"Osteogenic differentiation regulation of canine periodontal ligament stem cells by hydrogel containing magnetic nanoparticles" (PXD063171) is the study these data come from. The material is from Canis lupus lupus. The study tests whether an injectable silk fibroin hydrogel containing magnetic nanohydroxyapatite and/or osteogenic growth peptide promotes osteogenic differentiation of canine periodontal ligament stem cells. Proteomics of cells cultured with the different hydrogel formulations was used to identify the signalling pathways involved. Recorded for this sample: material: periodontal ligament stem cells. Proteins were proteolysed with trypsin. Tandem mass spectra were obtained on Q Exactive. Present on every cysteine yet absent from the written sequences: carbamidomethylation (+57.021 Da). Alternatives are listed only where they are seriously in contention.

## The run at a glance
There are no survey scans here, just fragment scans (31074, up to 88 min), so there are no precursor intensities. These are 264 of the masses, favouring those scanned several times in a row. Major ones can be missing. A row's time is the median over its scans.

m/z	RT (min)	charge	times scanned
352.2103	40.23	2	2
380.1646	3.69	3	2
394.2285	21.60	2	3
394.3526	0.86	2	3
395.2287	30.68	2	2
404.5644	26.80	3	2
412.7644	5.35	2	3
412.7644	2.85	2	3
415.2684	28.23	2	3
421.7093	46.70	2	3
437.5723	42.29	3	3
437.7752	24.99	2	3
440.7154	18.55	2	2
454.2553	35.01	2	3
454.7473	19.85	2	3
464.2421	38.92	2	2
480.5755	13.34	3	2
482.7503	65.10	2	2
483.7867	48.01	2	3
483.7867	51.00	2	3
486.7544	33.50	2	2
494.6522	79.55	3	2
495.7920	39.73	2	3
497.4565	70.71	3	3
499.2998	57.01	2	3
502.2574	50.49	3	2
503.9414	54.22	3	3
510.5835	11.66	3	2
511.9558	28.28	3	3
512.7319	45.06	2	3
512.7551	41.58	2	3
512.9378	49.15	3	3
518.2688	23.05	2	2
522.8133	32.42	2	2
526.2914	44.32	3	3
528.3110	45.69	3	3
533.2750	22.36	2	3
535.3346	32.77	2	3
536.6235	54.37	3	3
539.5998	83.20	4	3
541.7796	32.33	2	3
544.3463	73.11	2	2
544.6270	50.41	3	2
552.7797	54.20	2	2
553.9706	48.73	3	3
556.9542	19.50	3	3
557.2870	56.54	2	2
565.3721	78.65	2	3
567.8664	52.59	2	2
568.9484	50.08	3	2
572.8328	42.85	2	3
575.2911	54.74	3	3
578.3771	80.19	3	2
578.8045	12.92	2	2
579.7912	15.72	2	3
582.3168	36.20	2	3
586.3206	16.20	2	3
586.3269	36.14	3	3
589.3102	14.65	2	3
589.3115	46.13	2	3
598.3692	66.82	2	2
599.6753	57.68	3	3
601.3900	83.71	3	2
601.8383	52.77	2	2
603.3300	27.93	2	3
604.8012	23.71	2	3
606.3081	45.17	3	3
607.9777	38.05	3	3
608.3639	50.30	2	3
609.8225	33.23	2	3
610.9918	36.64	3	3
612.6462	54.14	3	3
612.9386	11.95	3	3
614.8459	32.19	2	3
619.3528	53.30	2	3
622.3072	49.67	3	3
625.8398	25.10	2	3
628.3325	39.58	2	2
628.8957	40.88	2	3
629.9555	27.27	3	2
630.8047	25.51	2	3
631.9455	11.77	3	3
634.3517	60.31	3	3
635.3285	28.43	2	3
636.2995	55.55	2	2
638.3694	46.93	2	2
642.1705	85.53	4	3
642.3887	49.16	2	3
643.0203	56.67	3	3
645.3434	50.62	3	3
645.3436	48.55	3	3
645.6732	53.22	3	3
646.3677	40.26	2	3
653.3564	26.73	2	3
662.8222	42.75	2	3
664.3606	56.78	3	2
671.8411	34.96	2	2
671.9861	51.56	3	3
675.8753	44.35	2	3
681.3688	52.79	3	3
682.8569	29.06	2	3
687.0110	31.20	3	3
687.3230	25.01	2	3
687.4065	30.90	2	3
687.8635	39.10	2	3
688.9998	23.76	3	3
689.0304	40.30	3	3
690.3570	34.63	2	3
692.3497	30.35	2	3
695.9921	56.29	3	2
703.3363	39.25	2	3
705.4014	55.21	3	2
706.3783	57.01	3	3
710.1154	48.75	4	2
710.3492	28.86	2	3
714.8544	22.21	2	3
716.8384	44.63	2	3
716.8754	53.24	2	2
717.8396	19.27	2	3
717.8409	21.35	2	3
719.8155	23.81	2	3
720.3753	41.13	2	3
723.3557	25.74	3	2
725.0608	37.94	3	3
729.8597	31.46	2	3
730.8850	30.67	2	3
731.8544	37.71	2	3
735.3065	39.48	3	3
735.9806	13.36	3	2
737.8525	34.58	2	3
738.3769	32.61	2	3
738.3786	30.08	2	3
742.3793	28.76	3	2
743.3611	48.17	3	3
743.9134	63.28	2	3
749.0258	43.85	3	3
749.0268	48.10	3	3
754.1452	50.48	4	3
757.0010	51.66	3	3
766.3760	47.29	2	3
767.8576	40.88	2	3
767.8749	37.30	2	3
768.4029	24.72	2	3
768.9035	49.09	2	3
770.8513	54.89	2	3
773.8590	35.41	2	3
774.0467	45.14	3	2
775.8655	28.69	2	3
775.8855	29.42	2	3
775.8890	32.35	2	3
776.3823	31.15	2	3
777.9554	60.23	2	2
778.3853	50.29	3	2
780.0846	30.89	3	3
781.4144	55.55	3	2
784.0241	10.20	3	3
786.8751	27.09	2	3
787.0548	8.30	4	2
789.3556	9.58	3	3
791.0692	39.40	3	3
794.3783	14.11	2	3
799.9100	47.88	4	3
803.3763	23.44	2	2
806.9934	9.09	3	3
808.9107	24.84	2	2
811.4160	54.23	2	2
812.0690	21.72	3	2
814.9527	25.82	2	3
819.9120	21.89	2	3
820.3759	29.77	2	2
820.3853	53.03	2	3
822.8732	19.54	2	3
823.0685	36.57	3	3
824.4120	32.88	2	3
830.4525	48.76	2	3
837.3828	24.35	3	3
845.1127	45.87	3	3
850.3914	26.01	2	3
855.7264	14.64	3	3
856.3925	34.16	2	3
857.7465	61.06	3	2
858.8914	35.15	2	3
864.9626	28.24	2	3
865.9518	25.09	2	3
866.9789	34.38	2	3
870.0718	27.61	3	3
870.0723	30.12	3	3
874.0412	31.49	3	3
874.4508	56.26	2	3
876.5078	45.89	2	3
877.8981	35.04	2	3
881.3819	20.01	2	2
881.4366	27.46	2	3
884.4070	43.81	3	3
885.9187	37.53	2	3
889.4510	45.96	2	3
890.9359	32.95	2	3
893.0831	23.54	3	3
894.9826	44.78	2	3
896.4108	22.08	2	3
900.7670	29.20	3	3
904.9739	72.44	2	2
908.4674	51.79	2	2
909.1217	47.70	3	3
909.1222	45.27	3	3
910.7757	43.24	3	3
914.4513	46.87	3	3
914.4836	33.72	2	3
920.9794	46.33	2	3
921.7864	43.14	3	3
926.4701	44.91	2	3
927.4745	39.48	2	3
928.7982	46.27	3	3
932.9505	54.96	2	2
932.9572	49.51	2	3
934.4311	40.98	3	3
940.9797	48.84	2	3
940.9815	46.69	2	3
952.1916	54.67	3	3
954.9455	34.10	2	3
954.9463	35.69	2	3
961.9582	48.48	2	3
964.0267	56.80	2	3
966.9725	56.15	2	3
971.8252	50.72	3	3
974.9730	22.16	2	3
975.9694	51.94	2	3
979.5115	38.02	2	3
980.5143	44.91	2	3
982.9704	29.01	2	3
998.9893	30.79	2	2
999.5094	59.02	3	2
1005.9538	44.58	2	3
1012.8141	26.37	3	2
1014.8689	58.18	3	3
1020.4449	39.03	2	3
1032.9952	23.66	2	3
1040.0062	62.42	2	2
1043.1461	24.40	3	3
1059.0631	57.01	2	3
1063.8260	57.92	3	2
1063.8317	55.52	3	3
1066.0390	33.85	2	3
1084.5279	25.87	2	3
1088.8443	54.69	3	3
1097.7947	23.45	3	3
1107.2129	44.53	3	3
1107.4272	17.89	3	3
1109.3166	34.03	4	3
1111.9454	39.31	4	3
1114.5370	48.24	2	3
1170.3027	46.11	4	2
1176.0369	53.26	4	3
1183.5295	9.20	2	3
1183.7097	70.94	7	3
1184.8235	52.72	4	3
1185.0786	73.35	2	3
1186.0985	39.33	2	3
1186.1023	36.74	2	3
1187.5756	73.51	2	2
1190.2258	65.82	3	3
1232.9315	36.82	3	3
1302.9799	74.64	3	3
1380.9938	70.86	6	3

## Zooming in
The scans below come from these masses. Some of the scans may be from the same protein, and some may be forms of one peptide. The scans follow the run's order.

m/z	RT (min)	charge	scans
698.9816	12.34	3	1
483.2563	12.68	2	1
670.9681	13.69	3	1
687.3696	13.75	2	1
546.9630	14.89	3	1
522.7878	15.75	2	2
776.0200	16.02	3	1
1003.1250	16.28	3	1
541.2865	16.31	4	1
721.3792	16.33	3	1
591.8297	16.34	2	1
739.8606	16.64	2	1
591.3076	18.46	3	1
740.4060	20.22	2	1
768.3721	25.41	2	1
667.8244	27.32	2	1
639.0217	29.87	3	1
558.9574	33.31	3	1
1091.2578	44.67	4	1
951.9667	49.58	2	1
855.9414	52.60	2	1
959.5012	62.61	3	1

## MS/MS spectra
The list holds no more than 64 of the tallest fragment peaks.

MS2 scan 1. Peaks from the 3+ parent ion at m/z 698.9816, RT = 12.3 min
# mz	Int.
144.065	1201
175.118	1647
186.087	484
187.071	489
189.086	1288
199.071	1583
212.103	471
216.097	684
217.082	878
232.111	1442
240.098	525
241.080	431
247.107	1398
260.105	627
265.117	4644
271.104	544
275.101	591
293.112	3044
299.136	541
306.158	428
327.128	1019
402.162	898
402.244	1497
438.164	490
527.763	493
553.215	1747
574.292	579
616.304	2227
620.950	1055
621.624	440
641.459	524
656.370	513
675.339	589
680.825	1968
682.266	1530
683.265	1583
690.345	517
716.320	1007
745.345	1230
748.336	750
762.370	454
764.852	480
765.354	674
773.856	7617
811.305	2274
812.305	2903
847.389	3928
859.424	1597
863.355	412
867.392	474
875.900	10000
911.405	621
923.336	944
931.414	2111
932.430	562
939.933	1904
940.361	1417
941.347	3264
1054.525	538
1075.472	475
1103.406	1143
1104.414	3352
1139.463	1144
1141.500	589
Marked peaks:
y16++ 875.900
y14++ 773.856
y15++ 847.389
y11++ 616.304
y17-NH3++ 931.414
y12++ 680.825
y17++ 939.933
y1 175.118
y8 859.424
b2-H2O 199.071
y3 402.244
a2 189.086
y13++ 745.345
b3-H2O 327.128
b4 402.162
b2 217.082
y14-H2O++ M+1 765.354
y6 675.339
y5 574.292
internal GE 187.071
internal QG 186.087
y14-H2O++ 764.852
y16-NH3++ 867.392
y7 762.370
Top candidate: DTQGFGEESREPSTGDNIR
Confidence: 99%
Source protein: Small integral membrane protein 7 (SMIM7, A0A8C0RPT8)

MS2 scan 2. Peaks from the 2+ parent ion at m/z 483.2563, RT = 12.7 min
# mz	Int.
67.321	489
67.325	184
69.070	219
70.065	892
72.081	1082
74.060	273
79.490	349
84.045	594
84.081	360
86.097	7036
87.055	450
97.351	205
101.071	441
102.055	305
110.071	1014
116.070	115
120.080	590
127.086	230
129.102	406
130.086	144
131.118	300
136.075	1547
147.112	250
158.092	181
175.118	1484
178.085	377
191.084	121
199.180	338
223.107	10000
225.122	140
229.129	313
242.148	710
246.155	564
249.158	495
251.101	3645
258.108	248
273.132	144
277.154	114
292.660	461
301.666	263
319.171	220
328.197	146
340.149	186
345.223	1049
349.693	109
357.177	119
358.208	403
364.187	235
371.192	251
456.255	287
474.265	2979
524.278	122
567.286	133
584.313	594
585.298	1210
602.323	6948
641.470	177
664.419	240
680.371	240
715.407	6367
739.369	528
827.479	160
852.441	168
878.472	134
Marked peaks:
a2 223.107
immonium L/I 86.097
y5 602.323
y6 715.407
b2 251.101
y4 474.265
immonium Y 136.075
y1 175.118
y5-NH3 585.298
immonium V 72.081
y3 345.223
internal IQ 242.148
y5-H2O 584.313
immonium E-H2O 84.045
y2 246.155
internal YI-CO 249.158
y5-H2O++ 292.660
immonium Q 101.071
y6++ 358.208
y2-NH3 229.129
immonium E 102.055
y4-H2O 456.255
y5++ 301.666
internal IQE 371.192
internal QE 258.108
b3 364.187
y1-NH3 158.092
y3-NH3 328.197
y7 878.472
internal QEV 357.177
internal YI 277.154
y6-NH3++ 349.693
Top candidate: SYIQEVAR
Confidence: 99%
Source protein: Unconventional myosin-Id (MYO1D, F1PRN2)

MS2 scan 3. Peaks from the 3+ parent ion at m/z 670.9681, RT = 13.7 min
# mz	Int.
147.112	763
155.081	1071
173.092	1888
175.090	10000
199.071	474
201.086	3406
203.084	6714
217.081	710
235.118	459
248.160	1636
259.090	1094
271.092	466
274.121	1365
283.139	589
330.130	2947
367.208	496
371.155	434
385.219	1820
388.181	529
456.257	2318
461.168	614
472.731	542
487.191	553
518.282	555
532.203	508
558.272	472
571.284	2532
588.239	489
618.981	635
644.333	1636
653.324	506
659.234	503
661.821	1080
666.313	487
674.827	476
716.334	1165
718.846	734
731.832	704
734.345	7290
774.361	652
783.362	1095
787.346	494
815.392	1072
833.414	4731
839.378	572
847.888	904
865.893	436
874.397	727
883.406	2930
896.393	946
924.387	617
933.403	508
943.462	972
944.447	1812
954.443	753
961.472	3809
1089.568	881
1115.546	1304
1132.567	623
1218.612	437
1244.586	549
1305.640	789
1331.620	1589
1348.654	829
Marked peaks: none made
Top candidate: not identified

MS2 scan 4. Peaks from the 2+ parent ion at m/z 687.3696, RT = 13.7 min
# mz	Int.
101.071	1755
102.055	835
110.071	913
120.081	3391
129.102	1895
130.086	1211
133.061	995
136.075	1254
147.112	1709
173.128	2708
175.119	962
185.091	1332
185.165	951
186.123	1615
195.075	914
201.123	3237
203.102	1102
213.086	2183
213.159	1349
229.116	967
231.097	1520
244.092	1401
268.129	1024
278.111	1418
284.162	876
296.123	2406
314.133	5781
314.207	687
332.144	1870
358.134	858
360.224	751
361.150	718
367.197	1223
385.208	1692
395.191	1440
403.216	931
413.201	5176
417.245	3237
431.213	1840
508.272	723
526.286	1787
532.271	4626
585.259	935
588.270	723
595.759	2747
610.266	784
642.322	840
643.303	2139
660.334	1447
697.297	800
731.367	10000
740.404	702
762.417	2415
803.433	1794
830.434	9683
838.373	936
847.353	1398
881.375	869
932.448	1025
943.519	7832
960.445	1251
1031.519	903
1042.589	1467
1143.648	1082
Marked peaks:
y7 731.367
y8 830.434
y9 943.519
b3-H2O 314.133
b4-H2O 413.201
y5 532.271
internal TV 201.123
y4 417.245
internal TV-CO 173.128
b2-H2O 213.086
y6-NH3 643.303
y1-H2O 129.102
b3 332.144
b4 431.213
b5-H2O 526.286
immonium Q 101.071
y1 147.112
b2 231.097
y10 1042.589
y6 660.334
internal QN(+0.98) 244.092
internal VL 213.159
y1-NH3 130.086
a2 203.102
internal VL-CO 185.165
a4 403.216
a1 102.055
y3 360.224
internal TVL 314.207
Top candidate: ETTVLVAQN(+0.98)GNVK
Confidence: 99%
Source protein: Versican core protein (VCAN, A0A8P0NAS1)

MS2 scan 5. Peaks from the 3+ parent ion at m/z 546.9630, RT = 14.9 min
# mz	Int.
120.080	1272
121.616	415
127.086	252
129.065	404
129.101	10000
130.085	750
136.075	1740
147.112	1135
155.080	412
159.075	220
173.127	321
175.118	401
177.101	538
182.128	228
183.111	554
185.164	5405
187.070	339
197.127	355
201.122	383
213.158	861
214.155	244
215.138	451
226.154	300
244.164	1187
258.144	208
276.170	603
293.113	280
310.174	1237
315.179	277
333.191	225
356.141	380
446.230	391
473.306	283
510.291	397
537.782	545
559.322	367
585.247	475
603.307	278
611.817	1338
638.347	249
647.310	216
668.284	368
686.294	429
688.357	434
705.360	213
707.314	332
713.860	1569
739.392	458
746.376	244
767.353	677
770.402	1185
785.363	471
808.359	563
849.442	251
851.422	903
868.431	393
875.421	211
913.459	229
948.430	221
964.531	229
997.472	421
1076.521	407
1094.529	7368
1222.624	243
Marked peaks:
y1-H2O 129.101
y9 1094.529
a2 185.164
immonium Y 136.075
y12++ 713.860
y10++ 611.817
immonium F 120.080
y2 310.174
y13++ 770.402
y1 147.112
b2 213.158
y1-NH3 130.085
internal FK 276.170
internal TV-H2O 183.111
internal PEETQ 585.247
y6 739.392
internal PEETQT 686.294
y8 997.472
y9-H2O 1076.521
y4 510.291
y7 868.431
internal TV 201.122
internal PEE 356.141
internal TV-CO 173.127
internal KP 226.154
y10-NH3++ 603.307
y5 638.347
y10 1222.624
internal GFK 333.191
Top candidate: VIGFKPEETQTVYK
Confidence: 99%
Source protein: Unconventional myosin-Id (MYO1D, F1PRN2)

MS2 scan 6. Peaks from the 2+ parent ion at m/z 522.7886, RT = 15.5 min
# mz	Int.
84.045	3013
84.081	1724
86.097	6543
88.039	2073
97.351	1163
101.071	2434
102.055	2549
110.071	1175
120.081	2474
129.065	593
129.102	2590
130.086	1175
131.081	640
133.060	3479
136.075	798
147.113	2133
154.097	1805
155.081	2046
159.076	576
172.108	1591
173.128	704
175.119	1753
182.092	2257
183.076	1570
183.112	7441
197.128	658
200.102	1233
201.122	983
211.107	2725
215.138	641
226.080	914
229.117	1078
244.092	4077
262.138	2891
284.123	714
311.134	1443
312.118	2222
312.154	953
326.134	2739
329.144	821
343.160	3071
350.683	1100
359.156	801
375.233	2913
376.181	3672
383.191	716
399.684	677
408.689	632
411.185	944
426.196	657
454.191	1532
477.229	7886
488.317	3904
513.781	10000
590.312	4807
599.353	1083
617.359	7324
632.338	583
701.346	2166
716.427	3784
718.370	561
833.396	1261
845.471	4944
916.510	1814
Marked peaks:
precursor-H2O++ 513.781
internal LS-H2O 183.112
y5 617.359
immonium L/I 86.097
y7 845.471
y4 488.317
y6 716.427
immonium E-H2O 84.045
y3 375.233
internal EV-H2O 211.107
immonium E 102.055
a1 101.071
b2-H2O 182.092
b3-NH3 312.118
y8 916.510
y1 175.119
a2 172.108
b2-NH3 183.076
b3-H2O 311.134
b2 200.102
y5-H2O 599.353
internal EV 229.117
internal LS 201.122
b4-NH3 411.185
b3 329.144
internal LS-CO 173.128
Top candidate: QAEVELLSR
Confidence: 99%
Source protein: sphingosine N-acyltransferase (CERS2, A0A8C0MKB8)

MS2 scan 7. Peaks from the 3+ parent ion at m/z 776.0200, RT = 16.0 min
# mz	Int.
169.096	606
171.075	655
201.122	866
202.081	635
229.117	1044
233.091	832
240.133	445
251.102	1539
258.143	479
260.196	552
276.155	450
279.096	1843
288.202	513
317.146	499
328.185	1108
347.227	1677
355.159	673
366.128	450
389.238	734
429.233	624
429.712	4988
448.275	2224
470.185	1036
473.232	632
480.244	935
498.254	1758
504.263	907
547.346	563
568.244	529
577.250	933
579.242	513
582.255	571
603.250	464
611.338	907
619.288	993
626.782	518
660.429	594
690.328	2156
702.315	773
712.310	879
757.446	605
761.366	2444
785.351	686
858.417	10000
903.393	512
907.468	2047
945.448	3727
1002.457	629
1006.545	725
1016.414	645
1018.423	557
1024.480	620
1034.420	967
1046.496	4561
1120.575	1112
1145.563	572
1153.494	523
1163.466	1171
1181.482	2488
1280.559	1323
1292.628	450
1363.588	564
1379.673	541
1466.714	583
Marked peaks:
y8 858.417
y8++ 429.712
y10 1046.496
y9 945.448
b11 1181.482
y7 761.366
y6 690.328
b2 279.096
a2 251.102
b12 1280.559
b11-H2O 1163.466
internal DL 229.117
internal PAADD 470.185
y5 619.288
b10 1034.420
y4 504.263
internal VT 201.122
y3 389.238
internal PAAD 355.159
b10-H2O 1016.414
internal SN 202.081
y9++ 473.232
y20++ 1024.480
internal PA 169.096
y11 1145.563
b13-H2O 1363.588
y13 1379.673
a11 1153.494
b5 579.242
y2-H2O 258.143
b3 366.128
y2 276.155
y12 1292.628
internal PAA 240.133
Top candidate: YDSNVSGHSSFVTSPAADDLEK
Confidence: 99%
Source protein: OCIA domain-containing protein 1 (OCIAD1, A0A8C0SG06)

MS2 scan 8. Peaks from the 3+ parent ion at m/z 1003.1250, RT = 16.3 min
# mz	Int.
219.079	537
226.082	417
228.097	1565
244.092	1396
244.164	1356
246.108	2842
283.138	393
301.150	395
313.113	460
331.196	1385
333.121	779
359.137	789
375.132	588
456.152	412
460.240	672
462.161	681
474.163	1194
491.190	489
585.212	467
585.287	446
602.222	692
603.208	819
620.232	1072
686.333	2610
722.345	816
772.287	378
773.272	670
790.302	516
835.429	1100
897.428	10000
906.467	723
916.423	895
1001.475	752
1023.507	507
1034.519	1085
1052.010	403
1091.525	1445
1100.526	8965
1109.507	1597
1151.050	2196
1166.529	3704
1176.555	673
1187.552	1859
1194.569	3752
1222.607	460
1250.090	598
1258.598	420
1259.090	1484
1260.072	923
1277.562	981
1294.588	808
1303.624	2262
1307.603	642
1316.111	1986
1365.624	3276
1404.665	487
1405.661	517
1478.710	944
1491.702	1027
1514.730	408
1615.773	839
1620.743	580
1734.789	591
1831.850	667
Marked peaks:
y8 897.428
y21++ 1100.526
y23++ 1194.569
y11 1166.529
y13 1365.624
b3 246.108
y6 686.333
y22++ 1151.050
y25++ 1316.111
y10 1109.507
b3-H2O 228.097
y24++ 1259.090
y21-H2O++ 1091.525
internal NE 244.092
y3 331.196
y2 244.164
b5-NH3 474.163
b6 620.232
b13 1277.562
y14 1478.710
y17++ 916.423
y15 1615.773
b6-NH3 603.208
y12 1294.588
b4-H2O 359.137
internal SMN 333.121
y19++ 1001.475
b6-H2O 602.222
internal SMNE 462.161
y4 460.240
y17 1831.850
y25-NH3++ 1307.603
y24-H2O++ 1250.090
internal MNE 375.132
internal SM 219.079
b8-H2O 790.302
b5 491.190
internal PTGITD 585.287
internal NE-H2O 226.082
y20++ 1052.010
internal QGP 283.138
Top candidate: SASMNESTPTGITDHIAQGPDPNPEESPK
Confidence: 99%
Source protein: OCIA domain-containing protein 1 (OCIAD1, A0A8C0SG06)

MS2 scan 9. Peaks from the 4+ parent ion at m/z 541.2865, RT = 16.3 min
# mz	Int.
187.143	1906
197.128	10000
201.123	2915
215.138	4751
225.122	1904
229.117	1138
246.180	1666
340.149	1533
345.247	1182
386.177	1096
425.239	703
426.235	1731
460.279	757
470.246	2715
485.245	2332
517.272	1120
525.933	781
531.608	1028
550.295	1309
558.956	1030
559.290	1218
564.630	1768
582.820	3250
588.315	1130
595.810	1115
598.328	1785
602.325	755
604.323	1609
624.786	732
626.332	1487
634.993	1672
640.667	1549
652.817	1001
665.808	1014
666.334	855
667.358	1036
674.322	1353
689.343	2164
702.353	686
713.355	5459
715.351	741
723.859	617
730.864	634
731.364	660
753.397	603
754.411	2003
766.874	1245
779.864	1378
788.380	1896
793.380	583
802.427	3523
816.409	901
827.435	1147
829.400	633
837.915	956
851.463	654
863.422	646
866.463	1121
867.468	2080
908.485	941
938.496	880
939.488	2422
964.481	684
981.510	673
Marked peaks:
a2 215.138
y7 802.427
y8++ 470.246
y8 939.488
internal VNRD 485.245
y6 689.343
b2-H2O 225.122
y14+++ 564.630
y2 246.180
y10++ 604.323
y16+++ 640.667
b3-H2O 340.149
y3 345.247
y10-NH3++ 595.810
internal NRD 386.177
y13+++ 531.608
y4 460.279
y15+++ 602.325
Top candidate: EIDLVNRDPK(+43.01)HLNDDVVK
Confidence: 85%
Source protein: Caveolin-1 (CAV1, P33724)

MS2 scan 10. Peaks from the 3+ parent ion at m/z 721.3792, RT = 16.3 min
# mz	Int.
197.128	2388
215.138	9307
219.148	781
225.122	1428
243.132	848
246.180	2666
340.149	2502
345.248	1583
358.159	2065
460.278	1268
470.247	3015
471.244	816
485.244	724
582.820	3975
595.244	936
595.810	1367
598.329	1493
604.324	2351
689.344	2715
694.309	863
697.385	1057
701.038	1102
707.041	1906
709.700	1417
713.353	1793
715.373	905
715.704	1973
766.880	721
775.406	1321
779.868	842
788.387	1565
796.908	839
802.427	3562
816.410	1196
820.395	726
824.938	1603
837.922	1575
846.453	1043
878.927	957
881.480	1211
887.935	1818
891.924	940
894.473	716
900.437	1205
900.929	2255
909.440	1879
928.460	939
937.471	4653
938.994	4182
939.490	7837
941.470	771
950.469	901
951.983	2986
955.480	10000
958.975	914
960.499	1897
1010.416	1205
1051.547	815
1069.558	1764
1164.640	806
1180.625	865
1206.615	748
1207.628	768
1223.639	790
The same neutral mass as scan 9, at another charge and at about the same time. Shared peaks include that scan's y2, y3, y4, y6, y7, y8, y8++ and y10++.
Marked peaks:
b8 955.480
a2 215.138
y8 939.490
b8-H2O 937.471
y7 802.427
y8++ 470.247
y16-NH3++ 951.983
y6 689.344
y2 246.180
b3-H2O 340.149
y10++ 604.324
b15-NH3++ 900.929
b3 358.159
precursor-NH3+++ 715.704
y16++ 960.499
b15++ 909.440
y3 345.248
y14-NH3++ 837.922
y13-NH3++ 788.387
b2-H2O 225.122
y10-NH3++ 595.810
y4 460.278
b15-H2O++ 900.437
b16++ 958.975
precursor-H2O+++ 715.373
b16-NH3++ 950.469
b2 243.132
y13++ 796.908
b4 471.244
b10 1223.639
y10 1207.628
b10-NH3 1206.615
internal VNRD 485.244
y15-NH3++ 894.473
Top candidate: EIDLVNRDPK(+43.01)HLNDDVVK
Confidence: 90%
Source protein: Caveolin-1 (CAV1, P33724)

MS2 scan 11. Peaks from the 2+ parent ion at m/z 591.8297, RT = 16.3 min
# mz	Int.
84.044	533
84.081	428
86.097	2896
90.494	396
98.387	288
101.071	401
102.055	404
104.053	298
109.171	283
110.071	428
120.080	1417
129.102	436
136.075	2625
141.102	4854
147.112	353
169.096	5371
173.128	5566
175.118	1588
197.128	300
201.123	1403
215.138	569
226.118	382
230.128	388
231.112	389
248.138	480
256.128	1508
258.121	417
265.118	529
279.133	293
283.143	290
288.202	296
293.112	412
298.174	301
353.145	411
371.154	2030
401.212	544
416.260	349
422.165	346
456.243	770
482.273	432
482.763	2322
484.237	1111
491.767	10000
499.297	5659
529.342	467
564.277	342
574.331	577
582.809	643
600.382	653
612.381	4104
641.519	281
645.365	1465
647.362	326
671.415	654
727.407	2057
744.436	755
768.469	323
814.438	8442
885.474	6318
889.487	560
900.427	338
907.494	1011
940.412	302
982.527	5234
Marked peaks:
y9++ 491.767
y7 814.438
y8 885.474
y4 499.297
a2 173.128
internal PA 169.096
y9 982.527
internal PA-CO 141.102
y5 612.381
immonium L/I 86.097
y9-H2O++ 482.763
y6 727.407
internal PASD 371.154
y1 175.118
internal PAS 256.128
b2 201.123
internal PASDL 484.237
b5 456.243
immonium Q-NH3 84.044
y4-NH3 482.273
immonium Q 101.071
internal PQ 226.118
b3 298.174
Top candidate: SLPASDLPQVR
Confidence: 99%
Source protein: Unconventional myosin-Id (MYO1D, F1PRN2)

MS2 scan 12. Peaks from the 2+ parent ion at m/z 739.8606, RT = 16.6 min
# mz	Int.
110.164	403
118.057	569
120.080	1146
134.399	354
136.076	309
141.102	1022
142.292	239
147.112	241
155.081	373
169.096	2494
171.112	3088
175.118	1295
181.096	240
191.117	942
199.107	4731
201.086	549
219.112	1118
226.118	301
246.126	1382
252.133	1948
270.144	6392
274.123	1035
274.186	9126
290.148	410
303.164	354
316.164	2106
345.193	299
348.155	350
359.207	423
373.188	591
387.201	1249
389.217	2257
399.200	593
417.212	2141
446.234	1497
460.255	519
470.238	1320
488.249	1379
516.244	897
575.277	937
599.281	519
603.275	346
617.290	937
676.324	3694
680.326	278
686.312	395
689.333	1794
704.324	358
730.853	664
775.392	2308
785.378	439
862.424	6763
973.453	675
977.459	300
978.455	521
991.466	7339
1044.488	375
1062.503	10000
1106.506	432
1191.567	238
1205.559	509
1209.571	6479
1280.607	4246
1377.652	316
Marked peaks:
y10 1062.503
y2 274.186
y9 991.466
y8 862.424
y11 1209.571
b3 270.144
b2 199.107
y12 1280.607
y6 676.324
a2 171.112
internal PA 169.096
y7 775.392
y3 389.217
b4 417.212
internal PAF 316.164
b3-H2O 252.133
y13++ 689.333
y4 446.234
b5 488.249
b5-H2O 470.238
y1 175.118
internal PAFA 387.201
immonium F 120.080
internal AF 219.112
internal PA-CO 141.102
internal AF-CO 191.117
y5 575.277
b6 617.290
internal PAFAE 516.244
y9-H2O 973.453
precursor-H2O++ 730.853
b4-H2O 399.200
internal AE 201.086
a5 460.255
b6-H2O 599.281
b8-H2O 785.378
internal AFA 290.148
b7-H2O 686.312
y10-H2O 1044.488
b7 704.324
internal FAE 348.155
internal PAFAES 603.275
y13 1377.652
y13-H2O++ 680.326
b2-H2O 181.096
y11-H2O 1191.567
Top candidate: TPAFAESVTEGDVR
Confidence: 99%
Source protein: Dihydrolipoyllysine-residue succinyltransferase component of 2-oxoglutarate dehydrogenase complex, mitochondrial (DLST, A0A8P0TDX5)

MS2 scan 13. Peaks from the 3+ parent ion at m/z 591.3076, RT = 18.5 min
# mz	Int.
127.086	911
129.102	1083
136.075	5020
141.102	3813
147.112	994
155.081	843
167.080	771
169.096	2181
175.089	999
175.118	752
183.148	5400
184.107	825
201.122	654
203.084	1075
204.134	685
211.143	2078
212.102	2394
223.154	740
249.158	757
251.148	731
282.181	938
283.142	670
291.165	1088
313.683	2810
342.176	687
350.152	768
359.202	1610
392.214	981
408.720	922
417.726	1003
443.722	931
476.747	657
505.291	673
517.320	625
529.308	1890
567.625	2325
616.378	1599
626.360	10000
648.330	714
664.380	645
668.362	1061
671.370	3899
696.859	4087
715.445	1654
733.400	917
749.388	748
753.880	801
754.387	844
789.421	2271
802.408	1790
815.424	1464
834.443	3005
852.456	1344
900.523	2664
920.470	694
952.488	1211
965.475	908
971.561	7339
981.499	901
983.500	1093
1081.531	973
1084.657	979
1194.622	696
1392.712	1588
Marked peaks:
immonium Y 136.075
y12++ 696.859
a2 141.102
y15+++ 567.625
b2 169.096
y14++ 802.408
y12 1392.712
y7 815.424
y8 952.488
y3 291.165
y1-H2O 129.102
y6 668.362
y1 147.112
y4 392.214
y9 1081.531
y13++ M+1 754.387
y13++ 753.880
y11++ 648.330
y10 1194.622
y2 204.134
y5 505.291
y8++ 476.747
Top candidate: APPNPTLEHFYLTSGK
Confidence: 99%
Source protein: sphingosine N-acyltransferase (CERS2, A0A8C0MKB8)

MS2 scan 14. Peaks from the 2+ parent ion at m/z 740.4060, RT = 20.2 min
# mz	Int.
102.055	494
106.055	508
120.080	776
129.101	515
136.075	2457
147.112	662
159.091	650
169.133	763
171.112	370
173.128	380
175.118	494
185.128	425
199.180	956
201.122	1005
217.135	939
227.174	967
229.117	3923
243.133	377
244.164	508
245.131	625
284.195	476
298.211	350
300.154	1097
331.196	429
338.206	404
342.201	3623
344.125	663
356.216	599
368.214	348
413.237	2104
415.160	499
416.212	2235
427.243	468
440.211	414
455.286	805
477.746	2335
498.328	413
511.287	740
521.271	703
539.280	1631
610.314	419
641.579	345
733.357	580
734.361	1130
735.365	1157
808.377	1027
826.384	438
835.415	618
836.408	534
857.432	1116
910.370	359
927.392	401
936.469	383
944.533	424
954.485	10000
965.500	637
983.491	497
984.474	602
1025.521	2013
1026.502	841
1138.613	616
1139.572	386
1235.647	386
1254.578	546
Marked peaks:
y10 954.485
b2 229.117
b3 342.201
y10++ 477.746
y4 416.212
y11 1025.521
internal PPTGSV 539.280
y9 857.432
a2 201.122
internal IL 227.174
internal IL-CO 199.180
b4 455.286
y1 147.112
y12 1138.613
internal EIL 356.216
y1-H2O 129.101
immonium E 102.055
internal LA 185.128
internal PPTGS 440.211
internal EIL-H2O 338.206
y10-H2O 936.469
internal EI 243.133
internal ILA 298.211
Top candidate: VEILAPPTGSVPGDK
Confidence: 99%
Source protein: Aminoacyl tRNA synthetase complex interacting multifunctional protein 1 (AIMP1, A0A8C0TB88)

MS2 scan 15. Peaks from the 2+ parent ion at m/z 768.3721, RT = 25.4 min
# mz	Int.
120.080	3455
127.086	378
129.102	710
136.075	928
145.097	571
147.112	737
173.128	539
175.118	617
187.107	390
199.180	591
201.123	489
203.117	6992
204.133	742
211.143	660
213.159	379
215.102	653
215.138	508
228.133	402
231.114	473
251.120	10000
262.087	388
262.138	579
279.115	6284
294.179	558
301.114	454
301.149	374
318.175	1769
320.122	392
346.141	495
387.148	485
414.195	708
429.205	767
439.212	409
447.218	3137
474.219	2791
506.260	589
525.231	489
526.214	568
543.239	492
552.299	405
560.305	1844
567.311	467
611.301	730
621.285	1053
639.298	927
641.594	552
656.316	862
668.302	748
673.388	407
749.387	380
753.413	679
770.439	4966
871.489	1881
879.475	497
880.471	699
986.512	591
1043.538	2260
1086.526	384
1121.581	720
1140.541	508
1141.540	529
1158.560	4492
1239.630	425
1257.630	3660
Marked peaks:
a2 251.120
b2 279.115
y7 770.439
y11 1158.560
y12 1257.630
immonium F 120.080
y4 447.218
y10 1043.538
y8 871.489
y5 560.305
y3 318.175
y4-H2O 429.205
y2 204.133
y1 147.112
y1-H2O 129.102
internal IENG 414.195
y7-NH3 753.413
internal PL 211.143
internal VD 215.102
y9 986.512
y11-NH3 1141.540
y11-H2O 1140.541
internal MVD 346.141
internal VDGD 387.148
internal MV 231.114
internal PLIEN 567.311
internal ENG 301.114
y6 673.388
y2-NH3 187.107
y3-NH3 301.149
Top candidate: FMVDGDTPLIENGK
Confidence: 99%
Source protein: Unconventional myosin-Id (MYO1D, F1PRN2)

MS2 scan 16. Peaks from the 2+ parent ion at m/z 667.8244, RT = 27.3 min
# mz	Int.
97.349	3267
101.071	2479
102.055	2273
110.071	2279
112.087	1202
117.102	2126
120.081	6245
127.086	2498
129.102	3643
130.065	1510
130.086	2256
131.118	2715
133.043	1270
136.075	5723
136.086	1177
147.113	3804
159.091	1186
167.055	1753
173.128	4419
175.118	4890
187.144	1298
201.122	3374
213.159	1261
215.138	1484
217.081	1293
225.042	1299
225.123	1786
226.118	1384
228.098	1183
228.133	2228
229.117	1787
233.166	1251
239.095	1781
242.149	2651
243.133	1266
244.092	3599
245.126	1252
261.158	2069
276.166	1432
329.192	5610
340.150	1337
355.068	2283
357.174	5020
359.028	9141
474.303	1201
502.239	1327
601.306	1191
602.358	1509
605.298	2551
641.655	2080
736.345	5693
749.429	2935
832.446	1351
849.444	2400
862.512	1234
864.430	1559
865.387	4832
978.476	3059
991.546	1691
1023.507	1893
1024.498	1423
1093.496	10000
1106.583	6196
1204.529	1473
Marked peaks:
y9 1093.496
immonium F 120.081
y6 736.345
y3 329.192
b3 357.174
y1 175.118
y7 865.387
y8 978.476
b2 242.149
y5 605.298
immonium Q 101.071
immonium E 102.055
b2-NH3 225.123
y10-NH3 1204.529
b3-NH3 340.150
immonium R-NH3 112.087
Top candidate: IQDLEMFEPGR
Confidence: 99%
Source protein: Interleukin-17 receptor A (A0A8C0Z136)

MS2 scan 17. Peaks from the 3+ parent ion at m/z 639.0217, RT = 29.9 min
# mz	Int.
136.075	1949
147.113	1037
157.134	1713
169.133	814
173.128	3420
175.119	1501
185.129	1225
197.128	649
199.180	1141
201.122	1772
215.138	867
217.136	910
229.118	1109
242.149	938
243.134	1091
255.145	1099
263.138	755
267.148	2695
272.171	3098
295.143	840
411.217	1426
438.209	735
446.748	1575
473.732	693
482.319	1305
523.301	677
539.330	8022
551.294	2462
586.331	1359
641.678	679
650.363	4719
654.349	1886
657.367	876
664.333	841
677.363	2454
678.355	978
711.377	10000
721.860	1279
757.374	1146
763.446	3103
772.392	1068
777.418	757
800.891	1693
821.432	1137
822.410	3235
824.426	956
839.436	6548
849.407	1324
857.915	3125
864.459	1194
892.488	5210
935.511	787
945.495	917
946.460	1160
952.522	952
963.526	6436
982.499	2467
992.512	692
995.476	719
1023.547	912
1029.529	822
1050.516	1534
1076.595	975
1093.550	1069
Marked peaks:
y7 711.377
y5 539.330
y8 839.436
b10 963.526
b9 892.488
b7 650.363
y8-NH3 822.410
b8 763.446
y2 272.171
b6-H2O++ 267.148
b6 551.294
internal AL-CO 157.134
b9++ 446.748
y1 175.119
y8-H2O++ 411.217
internal AL 185.129
y8-H2O 821.432
y2-NH3 255.145
internal LE 243.134
y9 952.522
internal LQ 242.149
internal LE-CO 215.138
b5 438.209
a6 523.301
Top candidate: AATHGLVLEALQGDGPLPR
Confidence: 99%
Source protein: RUS family member 1 (A0A8C0S323)

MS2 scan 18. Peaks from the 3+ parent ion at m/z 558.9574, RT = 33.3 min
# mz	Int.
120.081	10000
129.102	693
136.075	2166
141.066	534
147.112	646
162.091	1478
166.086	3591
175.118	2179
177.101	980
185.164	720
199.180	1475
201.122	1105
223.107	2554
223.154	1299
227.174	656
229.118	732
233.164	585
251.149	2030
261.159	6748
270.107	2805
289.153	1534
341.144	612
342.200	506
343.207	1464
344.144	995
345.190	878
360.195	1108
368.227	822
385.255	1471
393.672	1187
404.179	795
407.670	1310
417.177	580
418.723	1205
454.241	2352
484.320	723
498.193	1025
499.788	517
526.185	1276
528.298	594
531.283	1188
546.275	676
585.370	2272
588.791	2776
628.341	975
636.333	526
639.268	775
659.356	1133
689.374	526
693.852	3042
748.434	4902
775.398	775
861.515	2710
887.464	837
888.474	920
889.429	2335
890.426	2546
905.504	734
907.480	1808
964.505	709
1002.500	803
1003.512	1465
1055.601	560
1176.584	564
Marked peaks:
a2 261.159
y6 748.434
y12++ 693.852
y7 861.515
y5 585.370
y1 175.118
immonium Y 136.075
b2 289.153
a1 162.091
y3 385.255
b7++ 407.670
y3-NH3 368.227
b3 404.179
y4 484.320
y9++ 528.298
y9 1055.601
y11++ 636.333
y8++ 499.788
Top candidate: (+26.02)-YVDSEGHLYTVPIR
Confidence: 75%
Source protein: Caveolin-1 (CAV1, P33724), if the peptide is right

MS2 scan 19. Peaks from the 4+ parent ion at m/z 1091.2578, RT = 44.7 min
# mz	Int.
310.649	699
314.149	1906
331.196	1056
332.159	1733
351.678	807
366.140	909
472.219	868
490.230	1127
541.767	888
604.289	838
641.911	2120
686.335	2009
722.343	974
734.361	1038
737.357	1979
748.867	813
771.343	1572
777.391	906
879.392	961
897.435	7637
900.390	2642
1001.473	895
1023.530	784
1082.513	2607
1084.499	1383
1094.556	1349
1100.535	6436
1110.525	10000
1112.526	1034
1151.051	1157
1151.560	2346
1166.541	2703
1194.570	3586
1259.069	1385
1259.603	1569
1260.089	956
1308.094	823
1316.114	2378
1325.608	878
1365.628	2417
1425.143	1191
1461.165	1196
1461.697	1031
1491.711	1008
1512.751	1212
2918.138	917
Marked peaks:
b9 1110.525
y8 897.435
y21++ 1100.535
y23++ 1194.570
y11 1166.541
b7 900.390
y13 1365.628
b24++ 1316.114
y22++ M+1 1151.560
y6 686.335
internal PHYEPI 737.357
internal PFS-H2O 314.149
internal PFS 332.159
b6 771.343
y24++ 1259.069
y31+++ 1084.499
y27++ 1425.143
y22++ 1151.051
b8-H2O++ 490.230
y3 331.196
y14-NH3 1461.697
y19++ 1001.473
b10++ 604.289
Top candidate: EMLPHYEPIPFSASMNESTPTGITDHIAQGPDPNPEESPK at M+1
Confidence: 90%
Source protein: OCIA domain-containing protein 1 (OCIAD1, A0A8C0SG06)

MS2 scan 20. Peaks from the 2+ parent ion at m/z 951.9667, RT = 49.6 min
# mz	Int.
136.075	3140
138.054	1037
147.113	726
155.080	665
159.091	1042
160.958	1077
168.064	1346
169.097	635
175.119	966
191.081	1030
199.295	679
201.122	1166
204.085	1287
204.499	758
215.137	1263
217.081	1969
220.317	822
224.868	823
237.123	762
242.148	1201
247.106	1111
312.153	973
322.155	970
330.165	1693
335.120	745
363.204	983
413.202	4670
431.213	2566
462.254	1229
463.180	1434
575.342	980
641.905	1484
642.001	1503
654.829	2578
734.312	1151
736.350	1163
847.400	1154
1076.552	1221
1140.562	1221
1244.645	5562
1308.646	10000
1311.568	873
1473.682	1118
Marked peaks: none made
Top candidate: unknown

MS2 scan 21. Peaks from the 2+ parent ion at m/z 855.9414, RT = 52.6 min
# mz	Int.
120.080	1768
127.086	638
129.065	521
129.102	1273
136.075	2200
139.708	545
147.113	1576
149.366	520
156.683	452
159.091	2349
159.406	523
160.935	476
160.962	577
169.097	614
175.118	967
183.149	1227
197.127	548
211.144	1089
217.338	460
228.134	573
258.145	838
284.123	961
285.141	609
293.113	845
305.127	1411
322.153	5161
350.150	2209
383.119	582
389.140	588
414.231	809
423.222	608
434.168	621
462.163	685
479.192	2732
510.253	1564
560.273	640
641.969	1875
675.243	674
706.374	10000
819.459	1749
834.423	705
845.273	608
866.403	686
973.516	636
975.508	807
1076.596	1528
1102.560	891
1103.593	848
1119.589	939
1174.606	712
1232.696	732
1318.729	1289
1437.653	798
Marked peaks:
y6 706.374
a2 322.153
b3 479.192
immonium W 159.091
b2 350.150
immonium Y 136.075
immonium F 120.080
y7 819.459
y1 147.113
y4 510.253
y1-H2O 129.102
internal IP-CO 183.149
internal IP 211.144
y9 1119.589
b8 1102.560
internal YE 293.113
y2-H2O 258.145
internal IEK(+43.01) 414.231
y10 1232.696
internal PVSFE 560.273
y3 423.222
internal PV 197.127
Top candidate: WYEIEK(+43.01)IPVSFEK
Confidence: 85%
Source protein: Apolipoprotein D (APOD, A0A8C0PCD2)

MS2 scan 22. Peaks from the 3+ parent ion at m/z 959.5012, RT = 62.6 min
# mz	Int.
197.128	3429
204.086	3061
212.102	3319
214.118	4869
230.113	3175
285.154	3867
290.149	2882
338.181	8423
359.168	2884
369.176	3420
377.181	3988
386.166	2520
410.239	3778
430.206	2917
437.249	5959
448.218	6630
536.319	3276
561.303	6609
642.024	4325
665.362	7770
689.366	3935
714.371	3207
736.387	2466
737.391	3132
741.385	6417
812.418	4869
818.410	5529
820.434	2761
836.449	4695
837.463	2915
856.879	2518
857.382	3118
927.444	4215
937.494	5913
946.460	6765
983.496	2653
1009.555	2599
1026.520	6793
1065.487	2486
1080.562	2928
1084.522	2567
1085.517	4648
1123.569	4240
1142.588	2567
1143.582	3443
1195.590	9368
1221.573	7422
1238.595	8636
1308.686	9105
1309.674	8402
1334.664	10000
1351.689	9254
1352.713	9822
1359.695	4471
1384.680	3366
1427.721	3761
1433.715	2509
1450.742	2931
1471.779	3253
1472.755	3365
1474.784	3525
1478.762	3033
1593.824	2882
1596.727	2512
Marked peaks:
y11-NH3 1334.664
y11 1351.689
y10 1238.595
y2 338.181
y5 665.362
y10-NH3 1221.573
b9 946.460
b5 448.218
b6 561.303
y3 437.249
y7 937.494
b8 818.410
internal VN 214.118
y6 836.449
y24++ 1359.695
y9 1123.569
b4 377.181
b7 689.366
internal VNA 285.154
internal PVVN 410.239
b11 M+1 1143.582
internal PV 197.128
b3-H2O 212.102
y4 536.319
b3 230.113
y12 1450.742
b5-H2O 430.206
b4-H2O 359.168
internal AFA 290.149
b11 1142.588
internal QEQ 386.166
y12-NH3 1433.715
Top candidate: ASAFALQEQPVVNAVIDDATK(+43.01)EVVYR
Confidence: 90%
Source protein: Dihydrolipoyllysine-residue succinyltransferase component of 2-oxoglutarate dehydrogenase complex, mitochondrial (DLST, A0A8P0TDX5)

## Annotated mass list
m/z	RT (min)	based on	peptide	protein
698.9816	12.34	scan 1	DTQGFGEESREPSTGDNIR	SMIM7
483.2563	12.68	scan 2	SYIQEVAR	MYO1D
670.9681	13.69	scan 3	unassigned	-
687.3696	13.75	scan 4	ETTVLVAQN(+0.98)GNVK	VCAN
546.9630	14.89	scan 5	VIGFKPEETQTVYK	MYO1D
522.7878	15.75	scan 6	QAEVELLSR	CERS2
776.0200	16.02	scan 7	YDSNVSGHSSFVTSPAADDLEK	OCIAD1
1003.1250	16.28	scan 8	SASMNESTPTGITDHIAQGPDPNPEESPK	OCIAD1
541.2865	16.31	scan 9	EIDLVNRDPK(+43.01)HLNDDVVK	CAV1
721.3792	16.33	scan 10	EIDLVNRDPK(+43.01)HLNDDVVK	CAV1
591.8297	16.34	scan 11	SLPASDLPQVR	MYO1D
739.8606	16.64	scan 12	TPAFAESVTEGDVR	DLST
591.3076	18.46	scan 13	APPNPTLEHFYLTSGK	CERS2
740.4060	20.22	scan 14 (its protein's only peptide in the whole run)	VEILAPPTGSVPGDK	AIMP1 (rests on one peptide)
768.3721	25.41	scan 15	FMVDGDTPLIENGK	MYO1D
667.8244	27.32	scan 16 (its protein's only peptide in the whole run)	IQDLEMFEPGR	Interleukin-17 receptor A (A0A8C0Z136) (rests on one peptide)
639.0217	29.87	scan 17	AATHGLVLEALQGDGPLPR	RUS family member 1 (A0A8C0S323)
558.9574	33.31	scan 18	(+26.02)-YVDSEGHLYTVPIR (uncertain)	CAV1, if the peptide is right
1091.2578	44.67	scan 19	EMLPHYEPIPFSASMNESTPTGITDHIAQGPDPNPEESPK at M+1	OCIAD1
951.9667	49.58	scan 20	unassigned	-
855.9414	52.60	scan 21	WYEIEK(+43.01)IPVSFEK	APOD
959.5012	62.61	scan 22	ASAFALQEQPVVNAVIDDATK(+43.01)EVVYR	DLST

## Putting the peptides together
- Scans 2, 5, 11 and 15: 4 peptides of Unconventional myosin-Id (MYO1D, F1PRN2). These scans cover residues 256-269, 282-295, 738-745 and 791-801 of its 1006 residues.
- Scans 6 and 13: 2 peptides of sphingosine N-acyltransferase (CERS2, A0A8C0MKB8). These scans cover residues 78-93 and 97-105 of its 380 residues.
- Scans 7, 8 and 19: 3 peptides of OCIA domain-containing protein 1 (OCIAD1, A0A8C0SG06). These scans cover residues 138-199 of its 251 residues.
- Scans 12 and 22: 2 peptides of Dihydrolipoyllysine-residue succinyltransferase component of 2-oxoglutarate dehydrogenase complex, mitochondrial (DLST, A0A8P0TDX5). These scans cover residues 268-281 and 481-506 of its 647 residues.